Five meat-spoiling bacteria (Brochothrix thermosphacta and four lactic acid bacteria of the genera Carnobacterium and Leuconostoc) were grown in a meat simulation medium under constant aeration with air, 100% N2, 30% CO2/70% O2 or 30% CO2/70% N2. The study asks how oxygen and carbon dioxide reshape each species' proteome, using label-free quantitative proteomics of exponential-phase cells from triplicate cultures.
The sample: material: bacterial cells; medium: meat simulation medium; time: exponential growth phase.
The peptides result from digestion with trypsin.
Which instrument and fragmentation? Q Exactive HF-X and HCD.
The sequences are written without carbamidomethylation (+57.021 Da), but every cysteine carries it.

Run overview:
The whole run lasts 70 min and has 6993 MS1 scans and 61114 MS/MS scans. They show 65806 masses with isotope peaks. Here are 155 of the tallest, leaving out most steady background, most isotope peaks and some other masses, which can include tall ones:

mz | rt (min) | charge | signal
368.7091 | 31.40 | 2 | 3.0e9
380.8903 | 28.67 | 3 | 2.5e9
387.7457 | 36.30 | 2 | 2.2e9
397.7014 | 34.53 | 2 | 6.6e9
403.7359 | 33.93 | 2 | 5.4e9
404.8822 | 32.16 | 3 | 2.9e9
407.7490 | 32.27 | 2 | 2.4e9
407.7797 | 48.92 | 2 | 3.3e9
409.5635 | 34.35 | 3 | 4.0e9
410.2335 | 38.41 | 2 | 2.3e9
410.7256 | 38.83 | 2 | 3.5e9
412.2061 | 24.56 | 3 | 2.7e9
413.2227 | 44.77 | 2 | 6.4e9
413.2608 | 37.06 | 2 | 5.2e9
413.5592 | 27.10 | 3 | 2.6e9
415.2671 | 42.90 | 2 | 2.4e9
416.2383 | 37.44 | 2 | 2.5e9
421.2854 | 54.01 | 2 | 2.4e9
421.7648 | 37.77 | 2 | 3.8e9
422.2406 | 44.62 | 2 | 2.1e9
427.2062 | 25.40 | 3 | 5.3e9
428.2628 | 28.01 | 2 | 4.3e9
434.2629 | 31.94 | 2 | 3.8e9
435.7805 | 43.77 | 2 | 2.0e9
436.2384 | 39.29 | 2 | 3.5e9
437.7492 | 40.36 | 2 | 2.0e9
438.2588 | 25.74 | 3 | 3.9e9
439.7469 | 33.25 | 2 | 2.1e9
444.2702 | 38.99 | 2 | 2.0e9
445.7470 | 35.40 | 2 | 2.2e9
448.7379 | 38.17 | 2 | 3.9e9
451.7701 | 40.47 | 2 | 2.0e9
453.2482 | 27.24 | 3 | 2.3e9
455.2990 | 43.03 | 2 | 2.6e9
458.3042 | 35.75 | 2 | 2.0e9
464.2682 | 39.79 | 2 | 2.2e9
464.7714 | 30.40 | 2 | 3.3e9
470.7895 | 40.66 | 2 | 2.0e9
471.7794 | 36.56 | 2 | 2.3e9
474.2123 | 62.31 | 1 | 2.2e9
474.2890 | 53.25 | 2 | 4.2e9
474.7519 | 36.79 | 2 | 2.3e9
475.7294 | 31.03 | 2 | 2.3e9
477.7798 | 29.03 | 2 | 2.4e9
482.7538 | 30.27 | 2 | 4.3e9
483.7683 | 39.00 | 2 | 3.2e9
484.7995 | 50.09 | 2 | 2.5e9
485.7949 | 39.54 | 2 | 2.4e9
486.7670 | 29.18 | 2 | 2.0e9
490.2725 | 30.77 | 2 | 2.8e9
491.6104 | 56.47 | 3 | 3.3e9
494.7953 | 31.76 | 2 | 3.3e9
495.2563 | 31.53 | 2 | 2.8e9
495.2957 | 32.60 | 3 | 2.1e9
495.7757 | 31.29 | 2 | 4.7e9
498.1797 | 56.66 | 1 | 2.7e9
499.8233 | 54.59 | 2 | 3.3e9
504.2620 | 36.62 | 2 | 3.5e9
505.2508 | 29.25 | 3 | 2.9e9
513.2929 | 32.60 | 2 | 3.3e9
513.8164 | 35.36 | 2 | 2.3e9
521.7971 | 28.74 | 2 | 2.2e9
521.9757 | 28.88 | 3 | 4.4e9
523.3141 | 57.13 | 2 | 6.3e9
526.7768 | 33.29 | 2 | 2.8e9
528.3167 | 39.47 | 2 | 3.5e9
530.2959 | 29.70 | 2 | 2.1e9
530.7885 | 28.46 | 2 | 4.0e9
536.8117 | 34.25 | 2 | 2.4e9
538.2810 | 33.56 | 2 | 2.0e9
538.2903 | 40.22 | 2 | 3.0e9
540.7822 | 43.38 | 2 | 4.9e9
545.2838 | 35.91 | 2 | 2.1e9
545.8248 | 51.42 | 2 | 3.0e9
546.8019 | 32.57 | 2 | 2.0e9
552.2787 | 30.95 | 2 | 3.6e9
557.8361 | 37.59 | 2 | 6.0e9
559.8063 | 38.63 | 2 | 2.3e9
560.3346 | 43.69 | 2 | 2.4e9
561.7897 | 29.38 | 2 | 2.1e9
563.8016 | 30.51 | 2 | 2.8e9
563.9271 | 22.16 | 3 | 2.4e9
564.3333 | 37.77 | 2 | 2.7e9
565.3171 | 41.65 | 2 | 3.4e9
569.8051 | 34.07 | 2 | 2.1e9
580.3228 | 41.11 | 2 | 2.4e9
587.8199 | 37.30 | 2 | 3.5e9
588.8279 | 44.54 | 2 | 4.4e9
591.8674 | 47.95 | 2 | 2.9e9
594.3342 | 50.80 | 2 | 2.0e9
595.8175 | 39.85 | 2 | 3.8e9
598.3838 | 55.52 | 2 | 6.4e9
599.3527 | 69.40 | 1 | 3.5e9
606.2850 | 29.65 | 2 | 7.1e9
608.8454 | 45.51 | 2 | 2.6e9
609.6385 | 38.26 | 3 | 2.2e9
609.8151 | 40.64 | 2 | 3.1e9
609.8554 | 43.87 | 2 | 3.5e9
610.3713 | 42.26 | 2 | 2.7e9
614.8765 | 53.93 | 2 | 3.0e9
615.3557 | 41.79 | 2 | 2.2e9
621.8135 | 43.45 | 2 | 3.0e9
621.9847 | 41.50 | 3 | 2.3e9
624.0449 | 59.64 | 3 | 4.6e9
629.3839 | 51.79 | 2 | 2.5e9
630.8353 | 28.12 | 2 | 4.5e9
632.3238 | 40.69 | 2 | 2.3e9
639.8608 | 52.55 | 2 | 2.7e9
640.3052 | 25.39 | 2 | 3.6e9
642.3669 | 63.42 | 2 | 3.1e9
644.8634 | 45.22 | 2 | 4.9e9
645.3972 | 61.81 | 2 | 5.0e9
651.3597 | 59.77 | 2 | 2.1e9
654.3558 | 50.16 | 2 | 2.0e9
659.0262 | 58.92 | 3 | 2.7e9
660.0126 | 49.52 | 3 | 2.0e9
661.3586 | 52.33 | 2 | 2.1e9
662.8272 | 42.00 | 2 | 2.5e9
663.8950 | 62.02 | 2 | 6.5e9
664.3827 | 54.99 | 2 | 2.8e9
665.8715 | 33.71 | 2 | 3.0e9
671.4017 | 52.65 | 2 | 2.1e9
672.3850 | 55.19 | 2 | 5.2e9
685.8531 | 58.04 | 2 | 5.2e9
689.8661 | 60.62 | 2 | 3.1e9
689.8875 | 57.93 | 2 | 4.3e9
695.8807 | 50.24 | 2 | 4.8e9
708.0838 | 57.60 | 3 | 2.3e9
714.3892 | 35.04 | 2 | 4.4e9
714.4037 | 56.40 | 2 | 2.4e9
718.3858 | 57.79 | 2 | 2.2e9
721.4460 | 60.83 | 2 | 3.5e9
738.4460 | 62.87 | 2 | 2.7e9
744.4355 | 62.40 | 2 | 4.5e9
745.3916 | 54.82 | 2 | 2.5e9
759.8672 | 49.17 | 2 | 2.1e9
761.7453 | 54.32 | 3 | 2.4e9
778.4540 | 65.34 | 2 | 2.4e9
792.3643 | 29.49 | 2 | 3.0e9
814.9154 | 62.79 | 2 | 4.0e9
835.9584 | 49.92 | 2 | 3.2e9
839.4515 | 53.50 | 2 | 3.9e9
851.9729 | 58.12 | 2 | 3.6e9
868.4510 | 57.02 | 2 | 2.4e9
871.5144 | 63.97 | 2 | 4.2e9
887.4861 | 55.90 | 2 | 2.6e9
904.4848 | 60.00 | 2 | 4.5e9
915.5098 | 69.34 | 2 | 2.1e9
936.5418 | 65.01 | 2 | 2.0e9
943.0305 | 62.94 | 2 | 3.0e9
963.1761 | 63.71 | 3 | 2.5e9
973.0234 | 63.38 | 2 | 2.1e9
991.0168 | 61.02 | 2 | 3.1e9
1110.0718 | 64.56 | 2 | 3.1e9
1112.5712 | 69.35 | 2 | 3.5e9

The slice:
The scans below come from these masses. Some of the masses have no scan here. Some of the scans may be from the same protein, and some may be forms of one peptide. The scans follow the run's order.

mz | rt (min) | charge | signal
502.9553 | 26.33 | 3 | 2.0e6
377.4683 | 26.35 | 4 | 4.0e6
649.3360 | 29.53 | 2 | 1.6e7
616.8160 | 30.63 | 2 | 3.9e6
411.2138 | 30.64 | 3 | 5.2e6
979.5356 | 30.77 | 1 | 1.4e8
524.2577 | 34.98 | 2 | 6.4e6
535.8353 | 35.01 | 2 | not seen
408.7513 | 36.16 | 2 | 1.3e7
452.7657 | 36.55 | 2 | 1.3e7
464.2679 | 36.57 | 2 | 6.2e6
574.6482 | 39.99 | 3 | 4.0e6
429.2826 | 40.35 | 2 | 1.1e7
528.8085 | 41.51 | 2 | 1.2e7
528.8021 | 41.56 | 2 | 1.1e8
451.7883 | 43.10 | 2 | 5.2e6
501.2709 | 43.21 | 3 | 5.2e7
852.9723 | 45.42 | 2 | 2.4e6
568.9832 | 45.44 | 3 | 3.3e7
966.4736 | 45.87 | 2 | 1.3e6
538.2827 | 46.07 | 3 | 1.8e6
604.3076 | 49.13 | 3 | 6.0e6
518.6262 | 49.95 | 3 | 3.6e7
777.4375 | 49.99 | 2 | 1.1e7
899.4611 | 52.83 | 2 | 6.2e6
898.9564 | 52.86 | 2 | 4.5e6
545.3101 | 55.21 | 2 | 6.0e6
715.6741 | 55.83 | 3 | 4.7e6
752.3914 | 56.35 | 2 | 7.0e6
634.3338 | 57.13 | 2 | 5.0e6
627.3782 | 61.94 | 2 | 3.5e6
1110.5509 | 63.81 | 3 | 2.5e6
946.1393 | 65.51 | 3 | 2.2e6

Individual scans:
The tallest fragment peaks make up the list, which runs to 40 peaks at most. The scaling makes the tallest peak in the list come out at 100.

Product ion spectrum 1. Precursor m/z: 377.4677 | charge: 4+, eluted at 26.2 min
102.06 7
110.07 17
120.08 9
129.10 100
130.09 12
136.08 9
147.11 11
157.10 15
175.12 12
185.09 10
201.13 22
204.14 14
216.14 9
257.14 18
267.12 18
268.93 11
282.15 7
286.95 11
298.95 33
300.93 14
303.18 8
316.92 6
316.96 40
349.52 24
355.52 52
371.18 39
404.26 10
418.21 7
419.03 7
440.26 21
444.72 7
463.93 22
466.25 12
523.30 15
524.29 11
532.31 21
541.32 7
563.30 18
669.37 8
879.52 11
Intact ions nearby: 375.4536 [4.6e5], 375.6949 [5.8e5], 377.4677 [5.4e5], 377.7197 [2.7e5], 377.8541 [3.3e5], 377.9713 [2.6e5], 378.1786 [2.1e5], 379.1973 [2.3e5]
Assigned peaks: 102.06 -> immonium E; 110.07 -> immonium H; 129.10 -> y1-H2O; 130.09 -> y1-NH3; 147.11 -> y1; 201.13 -> a2; 204.14 -> y2; 404.26 -> y4; 440.26 -> y8 2+; 466.25 -> int. QHTV; 523.30 -> y5-H2O; 524.29 -> y5-NH3; 532.31 -> y10 2+; 669.37 -> y6; 879.52 -> y8
Top hit: VESKPSPLQHTVGK, probability 90%

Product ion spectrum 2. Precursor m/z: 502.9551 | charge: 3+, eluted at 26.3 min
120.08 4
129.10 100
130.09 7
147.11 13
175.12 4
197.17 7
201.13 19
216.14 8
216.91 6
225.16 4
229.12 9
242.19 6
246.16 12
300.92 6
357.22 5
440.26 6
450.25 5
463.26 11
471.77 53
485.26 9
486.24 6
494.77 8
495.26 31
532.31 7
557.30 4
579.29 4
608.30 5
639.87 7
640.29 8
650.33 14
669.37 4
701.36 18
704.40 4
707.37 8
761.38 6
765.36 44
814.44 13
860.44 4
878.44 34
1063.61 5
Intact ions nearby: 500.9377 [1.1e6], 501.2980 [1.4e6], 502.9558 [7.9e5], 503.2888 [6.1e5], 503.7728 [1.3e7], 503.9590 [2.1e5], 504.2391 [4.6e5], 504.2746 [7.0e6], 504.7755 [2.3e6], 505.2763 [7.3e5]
The same neutral mass as scan 1, at another charge and at about the same time. Recurring here: that scan's y1, y6, y8 2+ and y10 2+.
Assigned peaks: 129.10 -> y1-H2O; 130.09 -> y1-NH3; 147.11 -> y1; 201.13 -> a2; 229.12 -> b2; 440.26 -> y8 2+; 532.31 -> y10 2+; 639.87 -> y12 2+; 669.37 -> y6; 704.40 -> y13 2+; 707.37 -> b7-H2O; 1063.61 -> y10
Top hit: VESKPSPLQHTVGK, probability 90%
Looks chimeric with: KLDAEGM(+15.99)VK (2+), giving 242.19 -> b2; 357.22 -> b3; 450.25 -> y4; 557.30 -> b5; 579.29 -> y5; 650.33 -> y6; 765.36 -> y7; 878.44 -> y8

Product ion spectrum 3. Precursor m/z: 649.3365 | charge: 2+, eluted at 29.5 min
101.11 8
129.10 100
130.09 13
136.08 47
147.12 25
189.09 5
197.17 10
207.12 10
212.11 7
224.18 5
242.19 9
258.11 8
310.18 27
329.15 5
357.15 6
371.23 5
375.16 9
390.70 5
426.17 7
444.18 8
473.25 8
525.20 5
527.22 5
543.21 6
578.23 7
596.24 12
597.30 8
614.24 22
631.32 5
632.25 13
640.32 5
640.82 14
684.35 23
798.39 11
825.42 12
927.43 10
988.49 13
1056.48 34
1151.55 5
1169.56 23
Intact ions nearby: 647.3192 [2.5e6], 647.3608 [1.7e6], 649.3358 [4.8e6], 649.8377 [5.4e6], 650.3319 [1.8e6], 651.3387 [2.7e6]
Assigned peaks: 101.11 -> a1; 129.10 -> y1-H2O; 130.09 -> y1-NH3; 136.08 -> immonium Y; 147.12 -> y1; 212.11 -> int. NP; 224.18 -> b2-H2O; 242.19 -> b2; 310.18 -> y2; 371.23 -> b3; 473.25 -> y3; 597.30 -> b5-NH3; 640.32 -> prec-H2O 2+; 640.82 -> prec-NH3 2+; 684.35 -> y5; 798.39 -> y6; 825.42 -> b7; 927.43 -> y7; 988.49 -> b8; 1056.48 -> y8; 1151.55 -> b9; 1169.56 -> y9
Top hit: KLEENPNYYK, probability 99%

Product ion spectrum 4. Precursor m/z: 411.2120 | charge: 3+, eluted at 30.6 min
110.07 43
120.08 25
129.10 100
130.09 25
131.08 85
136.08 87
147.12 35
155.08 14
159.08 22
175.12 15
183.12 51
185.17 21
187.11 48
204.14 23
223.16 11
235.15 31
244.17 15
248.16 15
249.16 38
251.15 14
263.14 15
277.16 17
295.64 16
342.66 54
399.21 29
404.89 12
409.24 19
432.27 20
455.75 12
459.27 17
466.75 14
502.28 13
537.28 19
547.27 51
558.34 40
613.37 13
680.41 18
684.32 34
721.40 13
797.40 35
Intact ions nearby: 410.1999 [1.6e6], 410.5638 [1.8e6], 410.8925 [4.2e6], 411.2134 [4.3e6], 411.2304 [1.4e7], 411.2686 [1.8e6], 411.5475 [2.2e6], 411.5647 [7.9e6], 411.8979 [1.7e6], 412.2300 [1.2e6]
Assigned peaks: 110.07 -> immonium H; 131.08 -> a2; 136.08 -> immonium Y; 159.08 -> b2; 175.12 -> y1; 342.66 -> y5 2+; 399.21 -> y6 2+; 455.75 -> y7 2+; 537.28 -> y8 2+; 684.32 -> y5; 797.40 -> y6
Top hit: SAYILHENER, probability 99%

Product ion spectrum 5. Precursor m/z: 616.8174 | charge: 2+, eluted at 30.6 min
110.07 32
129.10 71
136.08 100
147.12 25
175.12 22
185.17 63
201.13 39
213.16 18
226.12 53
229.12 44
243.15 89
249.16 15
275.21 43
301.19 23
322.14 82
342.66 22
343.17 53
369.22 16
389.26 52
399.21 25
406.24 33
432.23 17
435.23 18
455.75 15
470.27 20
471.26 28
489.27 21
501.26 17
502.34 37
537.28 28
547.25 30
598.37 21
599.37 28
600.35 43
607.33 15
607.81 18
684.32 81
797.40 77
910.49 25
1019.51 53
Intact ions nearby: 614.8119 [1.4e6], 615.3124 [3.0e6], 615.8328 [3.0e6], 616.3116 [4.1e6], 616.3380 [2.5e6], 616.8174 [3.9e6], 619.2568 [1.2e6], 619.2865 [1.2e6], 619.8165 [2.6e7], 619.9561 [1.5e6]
Assigned peaks: 110.07 -> immonium H; 136.08 -> immonium Y; 175.12 -> y1; 322.14 -> b3; 342.66 -> y5 2+; 343.17 -> y5 2+ iso1; 399.21 -> y6 2+; 435.23 -> b4; 455.75 -> y7 2+; 537.28 -> y8 2+; 547.25 -> y4; 684.32 -> y5; 797.40 -> y6; 910.49 -> y7
Top hit: SAYILHENER as its M+1 isotope, probability 99%

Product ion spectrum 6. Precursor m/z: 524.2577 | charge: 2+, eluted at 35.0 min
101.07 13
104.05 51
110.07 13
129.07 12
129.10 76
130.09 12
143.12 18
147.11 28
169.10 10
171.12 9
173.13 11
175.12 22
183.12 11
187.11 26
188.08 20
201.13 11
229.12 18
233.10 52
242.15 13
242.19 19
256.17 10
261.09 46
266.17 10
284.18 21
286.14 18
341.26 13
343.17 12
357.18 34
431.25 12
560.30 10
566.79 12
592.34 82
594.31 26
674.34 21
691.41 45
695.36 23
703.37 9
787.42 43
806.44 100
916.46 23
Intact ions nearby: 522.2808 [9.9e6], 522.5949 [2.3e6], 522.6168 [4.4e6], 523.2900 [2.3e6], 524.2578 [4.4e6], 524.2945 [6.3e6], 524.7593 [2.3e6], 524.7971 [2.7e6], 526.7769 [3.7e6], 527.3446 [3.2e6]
Assigned peaks: 104.05 -> immonium M; 110.07 -> immonium H; 129.10 -> y1-H2O; 130.09 -> y1-NH3; 147.11 -> y1; 233.10 -> a2; 261.09 -> b2; 266.17 -> y2-H2O; 284.18 -> y2; 357.18 -> int. ELN; 431.25 -> y3; 674.34 -> y5; 787.42 -> y6; 916.46 -> y7
Top hit: MELNEFHK, probability 99%

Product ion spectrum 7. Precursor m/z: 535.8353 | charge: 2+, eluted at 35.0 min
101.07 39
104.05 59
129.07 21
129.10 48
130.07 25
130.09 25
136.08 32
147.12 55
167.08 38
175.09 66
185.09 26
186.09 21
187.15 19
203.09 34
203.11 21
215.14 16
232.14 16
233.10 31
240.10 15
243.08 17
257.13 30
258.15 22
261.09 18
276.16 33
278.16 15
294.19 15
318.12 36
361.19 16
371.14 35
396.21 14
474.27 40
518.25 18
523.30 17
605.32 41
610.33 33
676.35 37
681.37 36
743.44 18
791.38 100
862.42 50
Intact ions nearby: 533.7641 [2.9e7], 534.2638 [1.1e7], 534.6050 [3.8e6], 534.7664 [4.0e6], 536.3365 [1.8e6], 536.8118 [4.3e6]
Assigned peaks: 130.09 -> y1-NH3; 147.12 -> y1; 187.15 -> a2; 215.14 -> b2; 258.15 -> y2-H2O; 276.16 -> y2; 743.44 -> y6
Top hit: LTILKEPEK, probability 95%

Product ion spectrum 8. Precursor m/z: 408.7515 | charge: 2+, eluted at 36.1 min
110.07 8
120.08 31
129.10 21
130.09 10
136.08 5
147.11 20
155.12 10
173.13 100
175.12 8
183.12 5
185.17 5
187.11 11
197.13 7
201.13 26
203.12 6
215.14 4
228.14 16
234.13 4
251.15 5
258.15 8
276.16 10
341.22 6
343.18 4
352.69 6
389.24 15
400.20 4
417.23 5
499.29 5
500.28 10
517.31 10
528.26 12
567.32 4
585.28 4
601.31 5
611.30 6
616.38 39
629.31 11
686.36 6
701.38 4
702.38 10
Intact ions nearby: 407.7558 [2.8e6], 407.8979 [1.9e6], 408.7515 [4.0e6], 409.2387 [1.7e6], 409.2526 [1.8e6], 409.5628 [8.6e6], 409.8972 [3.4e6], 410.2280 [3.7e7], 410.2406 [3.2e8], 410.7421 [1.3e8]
Assigned peaks: 129.10 -> y1-H2O; 130.09 -> y1-NH3; 147.11 -> y1; 173.13 -> a2; 183.12 -> b2-H2O; 201.13 -> b2; 228.14 -> int. VQ; 258.15 -> y2-H2O; 276.16 -> y2; 341.22 -> int. LVQ; 389.24 -> y3; 499.29 -> y4-H2O; 500.28 -> y4-NH3; 517.31 -> y4; 616.38 -> y5
Top hit: SLVQIEK, probability 99%

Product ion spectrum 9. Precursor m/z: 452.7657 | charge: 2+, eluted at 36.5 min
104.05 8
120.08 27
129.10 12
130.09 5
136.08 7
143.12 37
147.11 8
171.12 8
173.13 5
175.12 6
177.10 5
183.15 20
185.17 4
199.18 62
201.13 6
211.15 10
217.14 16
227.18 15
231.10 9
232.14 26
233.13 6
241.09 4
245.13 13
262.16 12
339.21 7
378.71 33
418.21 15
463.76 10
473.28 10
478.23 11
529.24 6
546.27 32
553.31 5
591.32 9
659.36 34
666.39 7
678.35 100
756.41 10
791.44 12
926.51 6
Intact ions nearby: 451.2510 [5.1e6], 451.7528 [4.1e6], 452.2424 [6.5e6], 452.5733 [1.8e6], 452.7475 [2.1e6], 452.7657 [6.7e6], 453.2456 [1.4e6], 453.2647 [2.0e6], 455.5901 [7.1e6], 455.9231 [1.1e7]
Assigned peaks: 175.12 -> y1; 199.18 -> a2; 227.18 -> b2; 262.16 -> y2; 478.23 -> y4; 591.32 -> y5; 678.35 -> y6; 791.44 -> y7
Top hit: IISLSESR, probability 99%

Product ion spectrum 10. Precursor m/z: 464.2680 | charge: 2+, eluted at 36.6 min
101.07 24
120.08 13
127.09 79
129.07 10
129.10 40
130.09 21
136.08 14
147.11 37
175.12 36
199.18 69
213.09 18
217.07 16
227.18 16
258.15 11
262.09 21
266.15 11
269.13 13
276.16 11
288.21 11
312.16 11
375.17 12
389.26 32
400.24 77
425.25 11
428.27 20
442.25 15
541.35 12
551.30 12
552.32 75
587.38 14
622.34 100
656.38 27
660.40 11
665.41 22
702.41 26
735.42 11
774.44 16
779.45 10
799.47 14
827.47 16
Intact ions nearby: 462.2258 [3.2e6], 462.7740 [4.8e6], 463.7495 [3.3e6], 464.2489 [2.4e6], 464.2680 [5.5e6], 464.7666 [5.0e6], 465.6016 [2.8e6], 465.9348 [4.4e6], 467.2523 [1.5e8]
Assigned peaks: 101.07 -> a2; 129.07 -> b2; 129.10 -> y1-H2O; 130.09 -> y1-NH3; 147.11 -> y1; 258.15 -> y2-H2O; 276.16 -> y2; 312.16 -> int. PDV; 400.24 -> y7 2+; 425.25 -> int. PDVL; 587.38 -> y5; 702.41 -> y6; 799.47 -> y7
Top hit: GAPDVLVEK, probability 99%
Looks chimeric with: M(+15.99)NIYTIR (2+), giving 175.12 -> y1; 262.09 -> b2; 288.21 -> y2; 389.26 -> y3; 552.32 -> y4; 665.41 -> y5; 779.45 -> y6

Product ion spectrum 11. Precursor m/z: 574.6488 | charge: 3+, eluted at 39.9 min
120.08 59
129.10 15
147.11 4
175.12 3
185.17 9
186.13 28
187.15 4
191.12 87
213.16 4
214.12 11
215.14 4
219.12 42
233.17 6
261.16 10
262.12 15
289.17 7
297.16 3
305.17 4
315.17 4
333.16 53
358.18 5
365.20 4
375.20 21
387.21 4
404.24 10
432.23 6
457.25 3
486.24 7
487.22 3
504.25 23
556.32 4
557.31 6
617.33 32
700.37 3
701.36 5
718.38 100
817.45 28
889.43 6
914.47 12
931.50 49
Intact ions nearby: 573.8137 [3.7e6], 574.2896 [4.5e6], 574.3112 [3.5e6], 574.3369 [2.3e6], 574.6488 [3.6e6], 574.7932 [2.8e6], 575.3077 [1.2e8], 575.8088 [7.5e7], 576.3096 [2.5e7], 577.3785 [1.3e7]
Assigned peaks: none made
Top hit: none found

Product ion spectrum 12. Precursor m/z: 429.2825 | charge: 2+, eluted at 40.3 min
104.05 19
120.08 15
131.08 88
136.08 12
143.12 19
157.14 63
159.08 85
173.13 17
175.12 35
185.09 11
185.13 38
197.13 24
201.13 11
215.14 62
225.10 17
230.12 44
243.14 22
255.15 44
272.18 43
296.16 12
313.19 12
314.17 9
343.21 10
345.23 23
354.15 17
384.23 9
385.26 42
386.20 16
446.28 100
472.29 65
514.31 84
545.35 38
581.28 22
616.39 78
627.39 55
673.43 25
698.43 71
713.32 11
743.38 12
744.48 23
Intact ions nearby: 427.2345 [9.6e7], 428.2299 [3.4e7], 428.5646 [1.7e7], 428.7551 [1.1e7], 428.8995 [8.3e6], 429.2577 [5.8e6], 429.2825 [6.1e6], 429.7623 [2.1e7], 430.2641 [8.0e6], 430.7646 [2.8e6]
Assigned peaks: 157.14 -> a2; 185.13 -> b2; 673.43 -> y6
Top hit: IALQAITK, probability 60%

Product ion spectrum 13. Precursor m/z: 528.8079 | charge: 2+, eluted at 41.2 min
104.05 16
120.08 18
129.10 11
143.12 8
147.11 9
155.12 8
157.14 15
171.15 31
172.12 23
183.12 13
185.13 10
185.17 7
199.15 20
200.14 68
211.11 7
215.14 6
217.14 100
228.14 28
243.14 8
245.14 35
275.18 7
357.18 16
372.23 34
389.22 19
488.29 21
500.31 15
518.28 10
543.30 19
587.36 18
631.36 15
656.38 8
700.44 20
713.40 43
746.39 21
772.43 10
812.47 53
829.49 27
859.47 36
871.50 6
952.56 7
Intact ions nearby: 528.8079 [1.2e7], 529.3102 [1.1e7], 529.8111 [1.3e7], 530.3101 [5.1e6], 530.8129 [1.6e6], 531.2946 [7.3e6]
Assigned peaks: 104.05 -> immonium M; 129.10 -> y1-H2O; 147.11 -> y1; 200.14 -> y2-H2O; 217.14 -> a2; 228.14 -> int. GLG; 245.14 -> b2; 275.18 -> y3; 372.23 -> y4; 543.30 -> y6; 656.38 -> y7; 713.40 -> y8; 812.47 -> y9
Top hit: MIVGLGNPGAK, probability 90%

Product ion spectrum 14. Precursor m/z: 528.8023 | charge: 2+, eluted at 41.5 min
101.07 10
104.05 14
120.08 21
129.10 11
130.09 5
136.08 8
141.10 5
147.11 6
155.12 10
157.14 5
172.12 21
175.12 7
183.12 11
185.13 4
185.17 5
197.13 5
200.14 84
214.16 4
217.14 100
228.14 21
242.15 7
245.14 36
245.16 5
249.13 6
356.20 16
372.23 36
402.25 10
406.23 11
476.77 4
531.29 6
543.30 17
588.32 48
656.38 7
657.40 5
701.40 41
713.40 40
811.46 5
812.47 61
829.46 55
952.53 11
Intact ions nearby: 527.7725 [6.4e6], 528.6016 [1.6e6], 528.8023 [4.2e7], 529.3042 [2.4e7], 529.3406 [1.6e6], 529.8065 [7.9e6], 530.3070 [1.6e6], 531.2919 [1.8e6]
Same precursor as scan 13 and at about the same time. The peaks in common include that scan's b2, y1, y4, y6, y7, y8 and y9.
Assigned peaks: 104.05 -> immonium M; 129.10 -> y1-H2O; 130.09 -> y1-NH3; 147.11 -> y1; 200.14 -> y2-H2O; 217.14 -> a2; 245.14 -> b2; 372.23 -> y4; 543.30 -> y6; 656.38 -> y7; 713.40 -> y8; 812.47 -> y9
Top hit: MIVGLGNPGAK, probability 90%
Looks chimeric with: NIQLGELNR (2+), giving 175.12 -> y1; 228.14 -> b2; 356.20 -> b3; 402.25 -> y3; 531.29 -> y4; 588.32 -> y5; 701.40 -> y6; 829.46 -> y7

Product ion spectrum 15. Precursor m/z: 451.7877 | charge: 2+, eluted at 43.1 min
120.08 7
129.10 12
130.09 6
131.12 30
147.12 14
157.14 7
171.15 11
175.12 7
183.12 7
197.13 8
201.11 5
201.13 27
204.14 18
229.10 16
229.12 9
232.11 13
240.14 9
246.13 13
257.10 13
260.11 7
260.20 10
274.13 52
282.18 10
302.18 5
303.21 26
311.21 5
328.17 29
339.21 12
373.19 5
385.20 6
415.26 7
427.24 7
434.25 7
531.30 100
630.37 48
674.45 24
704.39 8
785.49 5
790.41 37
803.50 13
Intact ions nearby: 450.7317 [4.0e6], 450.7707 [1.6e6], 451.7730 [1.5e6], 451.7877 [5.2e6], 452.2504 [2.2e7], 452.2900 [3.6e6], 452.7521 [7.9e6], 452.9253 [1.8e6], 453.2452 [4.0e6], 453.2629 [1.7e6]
Assigned peaks: 129.10 -> y1-H2O; 130.09 -> y1-NH3; 147.12 -> y1; 201.13 -> a2; 229.12 -> b2; 260.20 -> y2; 302.18 -> a3; 674.45 -> y6; 785.49 -> y7-H2O; 803.50 -> y7
Top hit: VETSLLIK, probability 99%
Looks chimeric with: ICVPMVGK (2+), giving 204.14 -> y2; 274.13 -> b2; 303.21 -> y3; 373.19 -> b3; 434.25 -> y4; 531.30 -> y5; 630.37 -> y6; 790.41 -> y7

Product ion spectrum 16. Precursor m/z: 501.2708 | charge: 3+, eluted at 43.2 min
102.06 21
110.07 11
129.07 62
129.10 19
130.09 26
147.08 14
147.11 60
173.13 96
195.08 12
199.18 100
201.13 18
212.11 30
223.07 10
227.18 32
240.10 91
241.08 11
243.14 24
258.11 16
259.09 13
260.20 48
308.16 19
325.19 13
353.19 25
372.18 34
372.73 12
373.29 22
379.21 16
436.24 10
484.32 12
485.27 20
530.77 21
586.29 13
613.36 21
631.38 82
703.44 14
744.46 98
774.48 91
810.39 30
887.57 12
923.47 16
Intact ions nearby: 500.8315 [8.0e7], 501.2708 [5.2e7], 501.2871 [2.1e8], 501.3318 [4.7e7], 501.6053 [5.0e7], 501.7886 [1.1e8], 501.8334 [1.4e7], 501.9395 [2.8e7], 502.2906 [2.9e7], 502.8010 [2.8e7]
Assigned peaks: 102.06 -> immonium E; 110.07 -> immonium H; 173.13 -> a2; 201.13 -> b2; 436.24 -> y3; 530.77 -> y9 2+; 586.29 -> y10-NH3 2+; 810.39 -> y7; 923.47 -> y8
Top hit: SLIQHLGTSEFNR, probability 90%

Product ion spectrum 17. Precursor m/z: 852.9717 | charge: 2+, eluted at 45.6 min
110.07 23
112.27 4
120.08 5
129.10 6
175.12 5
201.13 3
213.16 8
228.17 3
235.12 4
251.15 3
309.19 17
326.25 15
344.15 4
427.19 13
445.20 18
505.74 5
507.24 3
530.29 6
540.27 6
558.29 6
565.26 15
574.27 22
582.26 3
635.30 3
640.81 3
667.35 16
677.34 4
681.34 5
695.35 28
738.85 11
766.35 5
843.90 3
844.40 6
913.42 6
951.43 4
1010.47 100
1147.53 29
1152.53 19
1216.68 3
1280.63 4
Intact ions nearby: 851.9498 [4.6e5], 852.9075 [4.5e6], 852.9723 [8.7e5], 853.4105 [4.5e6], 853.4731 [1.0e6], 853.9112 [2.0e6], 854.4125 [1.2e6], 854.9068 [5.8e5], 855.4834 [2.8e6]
Assigned peaks: 120.08 -> immonium F; 175.12 -> y1; 213.16 -> b2; 326.25 -> b3; 640.81 -> y11 2+; 1152.53 -> y10; 1280.63 -> y11
Top hit: VILVKPQTFMNDSGR, probability 90%
Looks chimeric with: LDDTIHPFMQSMNR (2+), giving 344.15 -> b3; 445.20 -> b4; 507.24 -> y4; 558.29 -> b5; 635.30 -> y5; 695.35 -> b6; 766.35 -> y6; 913.42 -> y7; 1010.47 -> y8; 1147.53 -> y9

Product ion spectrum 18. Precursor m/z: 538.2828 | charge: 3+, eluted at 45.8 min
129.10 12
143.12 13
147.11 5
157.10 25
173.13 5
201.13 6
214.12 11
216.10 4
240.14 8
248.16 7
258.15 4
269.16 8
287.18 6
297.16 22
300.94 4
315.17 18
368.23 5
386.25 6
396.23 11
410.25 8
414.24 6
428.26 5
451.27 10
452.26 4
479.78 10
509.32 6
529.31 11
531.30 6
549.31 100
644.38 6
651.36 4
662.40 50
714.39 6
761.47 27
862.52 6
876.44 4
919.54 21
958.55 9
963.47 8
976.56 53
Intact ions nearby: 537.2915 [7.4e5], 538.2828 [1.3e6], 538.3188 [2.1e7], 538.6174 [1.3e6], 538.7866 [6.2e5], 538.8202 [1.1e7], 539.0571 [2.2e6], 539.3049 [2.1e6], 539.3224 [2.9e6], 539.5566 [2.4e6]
Assigned peaks: none made
Top hit: unidentified

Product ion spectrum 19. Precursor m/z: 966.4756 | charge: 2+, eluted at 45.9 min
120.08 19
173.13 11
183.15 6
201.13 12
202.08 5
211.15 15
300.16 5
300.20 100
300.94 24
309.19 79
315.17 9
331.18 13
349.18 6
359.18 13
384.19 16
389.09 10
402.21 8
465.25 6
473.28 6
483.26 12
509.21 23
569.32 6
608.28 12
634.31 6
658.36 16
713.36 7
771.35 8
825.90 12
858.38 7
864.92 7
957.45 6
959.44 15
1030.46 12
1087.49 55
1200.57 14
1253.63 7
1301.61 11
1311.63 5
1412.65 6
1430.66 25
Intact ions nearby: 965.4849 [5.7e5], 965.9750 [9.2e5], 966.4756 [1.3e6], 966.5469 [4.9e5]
Assigned peaks: 173.13 -> a2; 201.13 -> b2; 202.08 -> int. NS; 315.17 -> b3; 349.18 -> y3; 384.19 -> b4-H2O; 402.21 -> b4; 483.26 -> b5-H2O; 509.21 -> y4; 608.28 -> y5; 713.36 -> b7-H2O; 771.35 -> y6; 858.38 -> y7; 957.45 -> prec-NH3 2+; 959.44 -> y8; 1030.46 -> y9; 1087.49 -> y10; 1200.57 -> y11; 1301.61 -> y12; 1412.65 -> y13-H2O; 1430.66 -> y13
Top hit: SLNSVETLGATSYVCSDK as its M+1 isotope, probability 99%

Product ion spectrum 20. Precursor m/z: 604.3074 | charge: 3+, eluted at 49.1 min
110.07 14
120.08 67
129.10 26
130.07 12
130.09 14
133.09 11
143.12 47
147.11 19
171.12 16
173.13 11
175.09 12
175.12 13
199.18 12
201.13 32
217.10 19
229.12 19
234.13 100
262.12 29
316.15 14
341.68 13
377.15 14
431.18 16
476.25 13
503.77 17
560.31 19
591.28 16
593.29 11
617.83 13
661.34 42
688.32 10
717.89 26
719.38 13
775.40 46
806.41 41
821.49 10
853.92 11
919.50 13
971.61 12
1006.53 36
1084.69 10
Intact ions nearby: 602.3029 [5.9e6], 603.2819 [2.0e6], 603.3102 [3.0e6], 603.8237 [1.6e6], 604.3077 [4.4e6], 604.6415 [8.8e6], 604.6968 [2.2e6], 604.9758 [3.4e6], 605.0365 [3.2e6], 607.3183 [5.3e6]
Assigned peaks: 120.08 -> immonium F; 173.13 -> int. LS-CO; 175.12 -> y1; 201.13 -> int. LS; 229.12 -> int. DL; 234.13 -> a2; 262.12 -> b2; 316.15 -> int. DLS; 377.15 -> b3; 431.18 -> int. DLSD; 476.25 -> y4; 503.77 -> y9 2+; 560.31 -> y10 2+; 591.28 -> y5; 617.83 -> y11 2+; 661.34 -> y12 2+; 717.89 -> y13 2+; 719.38 -> y6; 775.40 -> y14 2+; 806.41 -> y7; 919.50 -> y8; 1006.53 -> y9
Top hit: NFDLSDISISKDEATR, probability 99%

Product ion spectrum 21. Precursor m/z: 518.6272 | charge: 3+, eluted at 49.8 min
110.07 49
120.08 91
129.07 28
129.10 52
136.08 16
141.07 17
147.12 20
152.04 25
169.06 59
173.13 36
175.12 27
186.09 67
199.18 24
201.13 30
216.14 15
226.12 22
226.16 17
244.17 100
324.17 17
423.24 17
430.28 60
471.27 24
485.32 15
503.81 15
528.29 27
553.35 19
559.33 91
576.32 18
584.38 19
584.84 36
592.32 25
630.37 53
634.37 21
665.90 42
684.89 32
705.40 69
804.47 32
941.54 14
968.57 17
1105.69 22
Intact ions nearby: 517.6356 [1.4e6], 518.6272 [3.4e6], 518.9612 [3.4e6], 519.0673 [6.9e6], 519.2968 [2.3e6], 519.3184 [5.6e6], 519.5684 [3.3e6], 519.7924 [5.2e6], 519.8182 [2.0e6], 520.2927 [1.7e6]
Assigned peaks: 110.07 -> immonium H; 120.08 -> immonium F; 129.10 -> y1-H2O; 147.12 -> y1; 169.06 -> b2-NH3; 173.13 -> int. TV-CO; 186.09 -> b2; 201.13 -> int. TV; 226.16 -> y2-H2O; 244.17 -> y2; 471.27 -> y8 2+; 528.29 -> y9 2+; 576.32 -> y10-NH3 2+; 584.84 -> y10 2+; 592.32 -> y5; 634.37 -> y11 2+; 684.89 -> y12 2+; 705.40 -> y6; 804.47 -> y7; 941.54 -> y8
Top hit: GQTVINHVLSNFPK, probability 99%
Looks chimeric with: SKLGVVVVSHVPQIAEGVVR (4+), giving 175.12 -> y1; 216.14 -> b2; 430.28 -> y4; 485.32 -> b5; 559.33 -> y5; 584.38 -> b6; 630.37 -> y6; 968.57 -> y9; 1105.69 -> b11

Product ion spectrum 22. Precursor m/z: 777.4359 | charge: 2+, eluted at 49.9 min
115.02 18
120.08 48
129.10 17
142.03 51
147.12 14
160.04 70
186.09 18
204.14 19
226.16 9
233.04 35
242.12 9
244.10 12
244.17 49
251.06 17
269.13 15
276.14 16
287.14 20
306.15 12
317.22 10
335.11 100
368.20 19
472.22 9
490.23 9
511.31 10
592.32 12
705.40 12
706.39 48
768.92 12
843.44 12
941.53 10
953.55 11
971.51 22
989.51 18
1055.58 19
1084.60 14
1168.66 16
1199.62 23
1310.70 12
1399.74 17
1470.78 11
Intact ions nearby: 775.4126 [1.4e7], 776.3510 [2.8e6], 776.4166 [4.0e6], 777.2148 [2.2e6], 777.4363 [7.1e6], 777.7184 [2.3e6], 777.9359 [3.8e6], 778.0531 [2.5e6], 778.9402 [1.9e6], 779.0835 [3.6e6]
Same neutral mass as scan 21, at another charge and at about the same time. Recurring here: that scan's b2, y1, y2, y5, y6 and y8.
Assigned peaks: 120.08 -> immonium F; 129.10 -> y1-H2O; 147.12 -> y1; 186.09 -> b2; 226.16 -> y2-H2O; 244.17 -> y2; 269.13 -> b3-H2O; 287.14 -> b3; 368.20 -> b4-H2O; 592.32 -> y5; 705.40 -> y6; 768.92 -> prec-NH3 2+; 941.53 -> y8; 1055.58 -> y9; 1168.66 -> y10; 1310.70 -> b12
Top hit: GQTVINHVLSNFPK, probability 99%

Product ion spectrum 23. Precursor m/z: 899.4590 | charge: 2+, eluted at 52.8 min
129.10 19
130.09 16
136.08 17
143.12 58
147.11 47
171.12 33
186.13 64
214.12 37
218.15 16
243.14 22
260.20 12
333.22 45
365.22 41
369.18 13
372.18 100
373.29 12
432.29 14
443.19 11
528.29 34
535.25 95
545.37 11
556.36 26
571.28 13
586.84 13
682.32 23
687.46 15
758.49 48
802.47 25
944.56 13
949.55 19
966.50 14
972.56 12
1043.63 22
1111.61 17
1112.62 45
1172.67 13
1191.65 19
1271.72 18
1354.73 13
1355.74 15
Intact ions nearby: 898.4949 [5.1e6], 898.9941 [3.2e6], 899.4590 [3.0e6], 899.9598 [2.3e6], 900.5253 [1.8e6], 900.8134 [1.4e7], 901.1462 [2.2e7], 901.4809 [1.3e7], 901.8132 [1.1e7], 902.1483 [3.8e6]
Assigned peaks: 129.10 -> y1-H2O; 130.09 -> y1-NH3; 136.08 -> immonium Y; 147.11 -> y1; 186.13 -> a2; 214.12 -> b2; 333.22 -> y3; 432.29 -> y4; 545.37 -> y5; 949.55 -> y8; 1191.65 -> y10
Top hit: NVNDYNQFQELVSVK as its M+1 isotope, probability 99%

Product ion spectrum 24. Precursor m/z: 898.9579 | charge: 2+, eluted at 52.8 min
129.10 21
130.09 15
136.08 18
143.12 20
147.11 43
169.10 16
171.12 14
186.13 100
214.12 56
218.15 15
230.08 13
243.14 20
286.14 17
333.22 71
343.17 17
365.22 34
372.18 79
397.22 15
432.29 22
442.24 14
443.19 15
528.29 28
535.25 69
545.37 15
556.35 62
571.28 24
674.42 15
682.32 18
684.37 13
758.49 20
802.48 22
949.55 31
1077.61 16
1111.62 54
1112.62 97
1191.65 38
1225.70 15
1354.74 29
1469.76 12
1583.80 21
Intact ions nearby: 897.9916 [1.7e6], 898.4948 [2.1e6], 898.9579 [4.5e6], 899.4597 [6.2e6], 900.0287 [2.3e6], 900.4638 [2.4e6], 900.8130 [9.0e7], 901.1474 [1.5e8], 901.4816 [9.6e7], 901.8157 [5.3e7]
Assigned peaks: 129.10 -> y1-H2O; 130.09 -> y1-NH3; 136.08 -> immonium Y; 147.11 -> y1; 186.13 -> a2; 214.12 -> b2; 230.08 -> int. ND; 243.14 -> int. EL; 333.22 -> y3; 432.29 -> y4; 545.37 -> y5; 674.42 -> y6; 802.48 -> y7; 949.55 -> y8; 1077.61 -> y9; 1191.65 -> y10; 1469.76 -> y12; 1583.80 -> y13
Top hit: NVNDYNQFQELVSVK, probability 99%
Looks chimeric with: GDLGVEIPTEEVPIAQK (2+), giving 286.14 -> b3; 343.17 -> b4; 442.24 -> b5; 556.35 -> y5; 571.28 -> b6; 684.37 -> b7; 1111.62 -> y10

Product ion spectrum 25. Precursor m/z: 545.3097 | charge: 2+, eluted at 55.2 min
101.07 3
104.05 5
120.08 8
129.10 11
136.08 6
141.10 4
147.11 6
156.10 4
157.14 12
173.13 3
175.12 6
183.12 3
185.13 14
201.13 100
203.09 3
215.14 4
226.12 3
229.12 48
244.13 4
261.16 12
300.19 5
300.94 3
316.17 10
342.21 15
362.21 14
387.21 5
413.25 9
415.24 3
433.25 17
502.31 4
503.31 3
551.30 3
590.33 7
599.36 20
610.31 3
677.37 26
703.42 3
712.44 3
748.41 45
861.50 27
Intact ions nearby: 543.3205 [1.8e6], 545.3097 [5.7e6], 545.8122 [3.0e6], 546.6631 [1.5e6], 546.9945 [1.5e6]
Assigned peaks: 104.05 -> immonium M; 129.10 -> y1-H2O; 147.11 -> y1; 157.14 -> int. IA-CO; 185.13 -> int. IA; 201.13 -> a2; 203.09 -> int. AM; 229.12 -> b2; 244.13 -> y2-NH3; 261.16 -> y2; 316.17 -> int. IAM; 342.21 -> b3; 362.21 -> y3; 387.21 -> int. AMLA; 413.25 -> b4; 415.24 -> y4-H2O; 433.25 -> y4; 677.37 -> y6; 748.41 -> y7; 861.50 -> y8
Top hit: DIIAMLATNK, probability 99%

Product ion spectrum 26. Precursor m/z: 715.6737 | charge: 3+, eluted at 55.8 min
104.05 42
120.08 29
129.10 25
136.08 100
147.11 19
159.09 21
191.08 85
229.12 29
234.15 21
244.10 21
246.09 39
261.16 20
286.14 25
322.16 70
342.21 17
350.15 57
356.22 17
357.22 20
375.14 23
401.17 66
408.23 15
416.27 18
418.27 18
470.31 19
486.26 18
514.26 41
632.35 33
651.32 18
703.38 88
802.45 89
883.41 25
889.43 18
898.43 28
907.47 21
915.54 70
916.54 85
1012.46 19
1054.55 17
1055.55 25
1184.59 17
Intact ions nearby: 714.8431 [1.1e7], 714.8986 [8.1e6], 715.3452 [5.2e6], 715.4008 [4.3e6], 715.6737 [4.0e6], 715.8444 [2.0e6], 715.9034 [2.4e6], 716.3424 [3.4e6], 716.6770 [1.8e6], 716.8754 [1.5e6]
Assigned peaks: 104.05 -> immonium M; 120.08 -> immonium F; 129.10 -> y1-H2O; 136.08 -> immonium Y; 147.11 -> y1; 159.09 -> immonium W; 261.16 -> y2; 322.16 -> a2; 350.15 -> b2; 375.14 -> int. MNE; 408.23 -> y3; 651.32 -> y5; 883.41 -> y7; 889.43 -> y15-H2O 2+; 898.43 -> y15 2+; 1012.46 -> y8
Top hit: YWVEGHTFLETMNEFNK, probability 90%
Looks chimeric with: GDLDILVATDVAAR (2+), giving 286.14 -> b3; 401.17 -> b4; 416.27 -> y4; 514.26 -> b5; 632.35 -> y6; 703.38 -> y7; 802.45 -> y8; 915.54 -> y9

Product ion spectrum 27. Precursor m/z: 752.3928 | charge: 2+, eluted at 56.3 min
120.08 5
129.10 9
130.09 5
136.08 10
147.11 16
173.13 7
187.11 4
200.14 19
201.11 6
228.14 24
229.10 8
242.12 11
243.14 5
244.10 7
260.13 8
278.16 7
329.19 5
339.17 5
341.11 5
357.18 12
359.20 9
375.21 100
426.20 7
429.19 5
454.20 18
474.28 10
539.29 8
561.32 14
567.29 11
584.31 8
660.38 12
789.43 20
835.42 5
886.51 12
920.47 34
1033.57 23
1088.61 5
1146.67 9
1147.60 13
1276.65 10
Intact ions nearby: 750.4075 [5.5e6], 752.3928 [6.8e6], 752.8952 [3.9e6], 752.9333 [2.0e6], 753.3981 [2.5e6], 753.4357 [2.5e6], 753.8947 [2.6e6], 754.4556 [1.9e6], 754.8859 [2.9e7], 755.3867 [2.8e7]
Assigned peaks: 129.10 -> y1-H2O; 130.09 -> y1-NH3; 147.11 -> y1; 187.11 -> int. VS; 200.14 -> a3; 201.11 -> int. PM-CO; 228.14 -> b3; 229.10 -> int. PM; 243.14 -> int. IE; 244.10 -> int. EN; 278.16 -> y2; 329.19 -> a4; 339.17 -> b4-H2O; 357.18 -> b4; 375.21 -> y3; 454.20 -> b5-NH3; 474.28 -> y4; 561.32 -> y5; 567.29 -> b6-NH3; 584.31 -> b6; 660.38 -> y6; 789.43 -> y7; 920.47 -> y8; 1147.60 -> y10; 1276.65 -> y11
Top hit: GGIENLMEVSVPMK, probability 99%
Looks chimeric with: STAVLFGDGAGGVLLK (2+), giving 260.13 -> b3; 359.20 -> b4; 886.51 -> y10; 1146.67 -> y12

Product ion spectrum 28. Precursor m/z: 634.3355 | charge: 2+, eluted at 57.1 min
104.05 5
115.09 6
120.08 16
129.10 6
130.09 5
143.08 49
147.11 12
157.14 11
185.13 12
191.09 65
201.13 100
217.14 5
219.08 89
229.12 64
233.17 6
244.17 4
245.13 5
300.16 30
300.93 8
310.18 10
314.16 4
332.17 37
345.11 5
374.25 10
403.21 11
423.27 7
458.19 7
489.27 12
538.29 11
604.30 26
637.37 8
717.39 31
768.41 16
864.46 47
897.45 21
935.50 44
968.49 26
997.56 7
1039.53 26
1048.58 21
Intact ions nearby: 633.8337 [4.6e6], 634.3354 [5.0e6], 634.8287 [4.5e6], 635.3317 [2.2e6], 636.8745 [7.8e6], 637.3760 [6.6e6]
Assigned peaks: 104.05 -> immonium M; 120.08 -> immonium F; 129.10 -> y1-H2O; 130.09 -> y1-NH3; 147.11 -> y1; 157.14 -> int. LA-CO; 185.13 -> int. LA; 191.09 -> a2; 201.13 -> int. ID-CO; 217.14 -> int. ML-CO; 219.08 -> b2; 229.12 -> int. ID; 245.13 -> int. ML; 314.16 -> b3-H2O; 332.17 -> b3; 345.11 -> int. DDN; 374.25 -> y3; 403.21 -> b4; 458.19 -> int. IDDN; 489.27 -> y4; 604.30 -> y5; 717.39 -> y6; 864.46 -> y7; 935.50 -> y8; 1048.58 -> y9
Top hit: SMLAFIDDNIK as its M+1 isotope, probability 99%

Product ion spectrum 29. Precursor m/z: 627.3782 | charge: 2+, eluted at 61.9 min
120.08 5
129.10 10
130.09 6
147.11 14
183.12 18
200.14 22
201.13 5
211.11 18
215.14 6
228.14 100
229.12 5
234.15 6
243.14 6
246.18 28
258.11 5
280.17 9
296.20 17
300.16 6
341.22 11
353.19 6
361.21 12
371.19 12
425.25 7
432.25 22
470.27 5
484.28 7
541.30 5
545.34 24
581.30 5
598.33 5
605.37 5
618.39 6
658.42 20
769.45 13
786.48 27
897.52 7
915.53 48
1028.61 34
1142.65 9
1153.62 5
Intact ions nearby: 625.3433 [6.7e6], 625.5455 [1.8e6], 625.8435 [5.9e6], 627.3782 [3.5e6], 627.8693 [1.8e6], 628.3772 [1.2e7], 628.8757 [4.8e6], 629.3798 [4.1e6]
Assigned peaks: none made
Top hit: no confident match

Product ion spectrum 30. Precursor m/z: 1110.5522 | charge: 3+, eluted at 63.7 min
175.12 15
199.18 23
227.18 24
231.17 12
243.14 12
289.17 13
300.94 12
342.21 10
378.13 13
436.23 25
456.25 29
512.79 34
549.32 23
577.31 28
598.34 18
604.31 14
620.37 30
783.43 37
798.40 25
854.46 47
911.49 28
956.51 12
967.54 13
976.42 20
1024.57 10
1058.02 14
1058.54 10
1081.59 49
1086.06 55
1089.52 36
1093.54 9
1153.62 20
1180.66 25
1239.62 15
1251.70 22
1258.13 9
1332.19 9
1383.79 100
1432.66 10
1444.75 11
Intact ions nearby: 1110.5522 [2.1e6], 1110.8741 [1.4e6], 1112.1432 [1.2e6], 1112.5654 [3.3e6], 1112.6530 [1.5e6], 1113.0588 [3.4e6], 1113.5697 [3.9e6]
Assigned peaks: 175.12 -> y1; 289.17 -> y2; 436.23 -> y3; 549.32 -> y4; 620.37 -> y5; 783.43 -> y6; 854.46 -> y7; 967.54 -> y8; 976.42 -> b8; 1081.59 -> y9; 1089.52 -> b9; 1180.66 -> y10; 1251.70 -> y11; 1432.66 -> b12
Top hit: NFFTHAEEISQQGEESNEAVNLAYALFNR as its M+1 isotope, probability 80% / NFFTHAEEISQQGEESN(+0.98)EAVNLAYALFNR, probability 5%

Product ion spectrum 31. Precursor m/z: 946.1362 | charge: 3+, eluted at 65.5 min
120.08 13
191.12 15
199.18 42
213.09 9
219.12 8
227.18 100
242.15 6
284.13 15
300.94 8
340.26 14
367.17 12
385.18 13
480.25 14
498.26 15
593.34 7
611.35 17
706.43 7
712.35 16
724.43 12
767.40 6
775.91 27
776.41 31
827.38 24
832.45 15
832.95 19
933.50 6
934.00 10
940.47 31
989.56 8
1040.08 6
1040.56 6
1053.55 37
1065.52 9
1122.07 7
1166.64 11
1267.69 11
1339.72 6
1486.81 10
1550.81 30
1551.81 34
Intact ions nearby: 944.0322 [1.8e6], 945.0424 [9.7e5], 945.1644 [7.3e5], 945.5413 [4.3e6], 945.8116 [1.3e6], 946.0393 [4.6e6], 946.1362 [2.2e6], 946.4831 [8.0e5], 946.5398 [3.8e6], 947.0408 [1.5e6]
Assigned peaks: 120.08 -> immonium F; 191.12 -> a2; 219.12 -> b2; 1065.52 -> y17 2+
Top hit: AFSTWIIETWDKDSNLVN(+0.98)QEFYK as its M+1 isotope, probability 15% / AFSTWIIETWDKDSN(+0.98)LVNQEFYK as its M+1 isotope, probability 15% / AFSTWIIETWDKDSNLVNQ(+0.98)EFYK as its M+1 isotope, probability 5%

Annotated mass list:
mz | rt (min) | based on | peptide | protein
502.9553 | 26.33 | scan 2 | VESKPSPLQHTVGK | Magnesium-transporting ATPase (A0A7Z8CZQ0)
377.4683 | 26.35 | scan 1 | VESKPSPLQHTVGK | Magnesium-transporting ATPase (A0A7Z8CZQ0)
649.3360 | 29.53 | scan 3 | KLEENPNYYK | AIPR family protein (A0AAW8RAR8)
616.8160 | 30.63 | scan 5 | SAYILHENER as its M+1 isotope | a variant or close relative of Magnesium-transporting ATPase (A0A7Z8CZQ0)
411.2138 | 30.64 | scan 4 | SAYILHENER | a variant or close relative of Magnesium-transporting ATPase (A0A7Z8CZQ0)
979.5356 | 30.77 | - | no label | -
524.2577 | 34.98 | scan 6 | MELNEFHK | AIPR family protein (A0AAW8RAR8)
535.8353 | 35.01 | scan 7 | LTILKEPEK | AIPR family protein (A0AAW8RAR8)
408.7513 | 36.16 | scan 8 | SLVQIEK | AIPR family protein (A0AAW8RAR8)
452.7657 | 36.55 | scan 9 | IISLSESR | AIPR family protein (A0AAW8RAR8)
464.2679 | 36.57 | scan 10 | GAPDVLVEK | Magnesium-transporting ATPase (A0A7Z8CZQ0)
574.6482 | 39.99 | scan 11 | no label | -
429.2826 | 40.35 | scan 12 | IALQAITK (uncertain) | AIPR family protein (A0AAW8RAR8), if the peptide is right
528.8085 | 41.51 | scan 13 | MIVGLGNPGAK | pth
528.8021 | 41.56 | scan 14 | MIVGLGNPGAK | pth
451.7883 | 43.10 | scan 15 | VETSLLIK | Magnesium-transporting ATPase (A0A7Z8CZQ0)
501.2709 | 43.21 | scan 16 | SLIQHLGTSEFNR | pth
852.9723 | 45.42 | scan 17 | VILVKPQTFMNDSGR | pth
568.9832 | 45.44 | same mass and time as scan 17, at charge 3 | VILVKPQTFMNDSGR | pth
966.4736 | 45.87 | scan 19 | SLNSVETLGATSYVCSDK as its M+1 isotope | Magnesium-transporting ATPase (A0A7Z8CZQ0)
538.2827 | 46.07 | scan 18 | no label | -
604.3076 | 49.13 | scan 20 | NFDLSDISISKDEATR | AIPR family protein (A0AAW8RAR8)
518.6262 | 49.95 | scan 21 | GQTVINHVLSNFPK | pth
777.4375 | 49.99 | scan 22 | GQTVINHVLSNFPK | pth
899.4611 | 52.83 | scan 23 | NVNDYNQFQELVSVK as its M+1 isotope | AIPR family protein (A0AAW8RAR8)
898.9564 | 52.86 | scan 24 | NVNDYNQFQELVSVK | AIPR family protein (A0AAW8RAR8)
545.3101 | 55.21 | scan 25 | DIIAMLATNK | AIPR family protein (A0AAW8RAR8)
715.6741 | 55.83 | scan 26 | YWVEGHTFLETMNEFNK | pth
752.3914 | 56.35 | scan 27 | GGIENLMEVSVPMK | AIPR family protein (A0AAW8RAR8)
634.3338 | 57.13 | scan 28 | SMLAFIDDNIK as its M+1 isotope | AIPR family protein (A0AAW8RAR8)
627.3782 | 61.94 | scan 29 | no label | -
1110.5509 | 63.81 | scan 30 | NFFTHAEEISQQGEESNEAVNLAYALFNR as its M+1 isotope (uncertain) | AIPR family protein (A0AAW8RAR8)
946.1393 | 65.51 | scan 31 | AFSTWIIETWDKDSNLVN(+0.98)QEFYK as its M+1 isotope (only a guess) | AIPR family protein (A0AAW8RAR8), if the peptide is right

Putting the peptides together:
- Scans 1, 2, 4, 5, 10, 15 and 19: 5 peptides of Magnesium-transporting ATPase (CKN69_02960, A0A7Z8CZQ0) or of its close relatives.
- Scans 3, 6, 7, 8, 9, 20, 23, 24, 25, 27, 28 and 30: 11 peptides of AIPR family protein (MX635_10180, A0AAW8RAR8). These scans cover residues 1-8, 107-150, 186-193, 264-272, 321-334, 583-605, 629-649 and 657-666 of its 690 residues. Scans 12 and 31 may belong here too.
- Scans 13, 14, 16, 17, 21, 22 and 26: 5 peptides of Peptidyl-tRNA hydrolase (pth, A0AAW8R8D8). These scans cover residues 3-13, 56-70, 116-128, 139-152 and 171-187 of its 189 residues.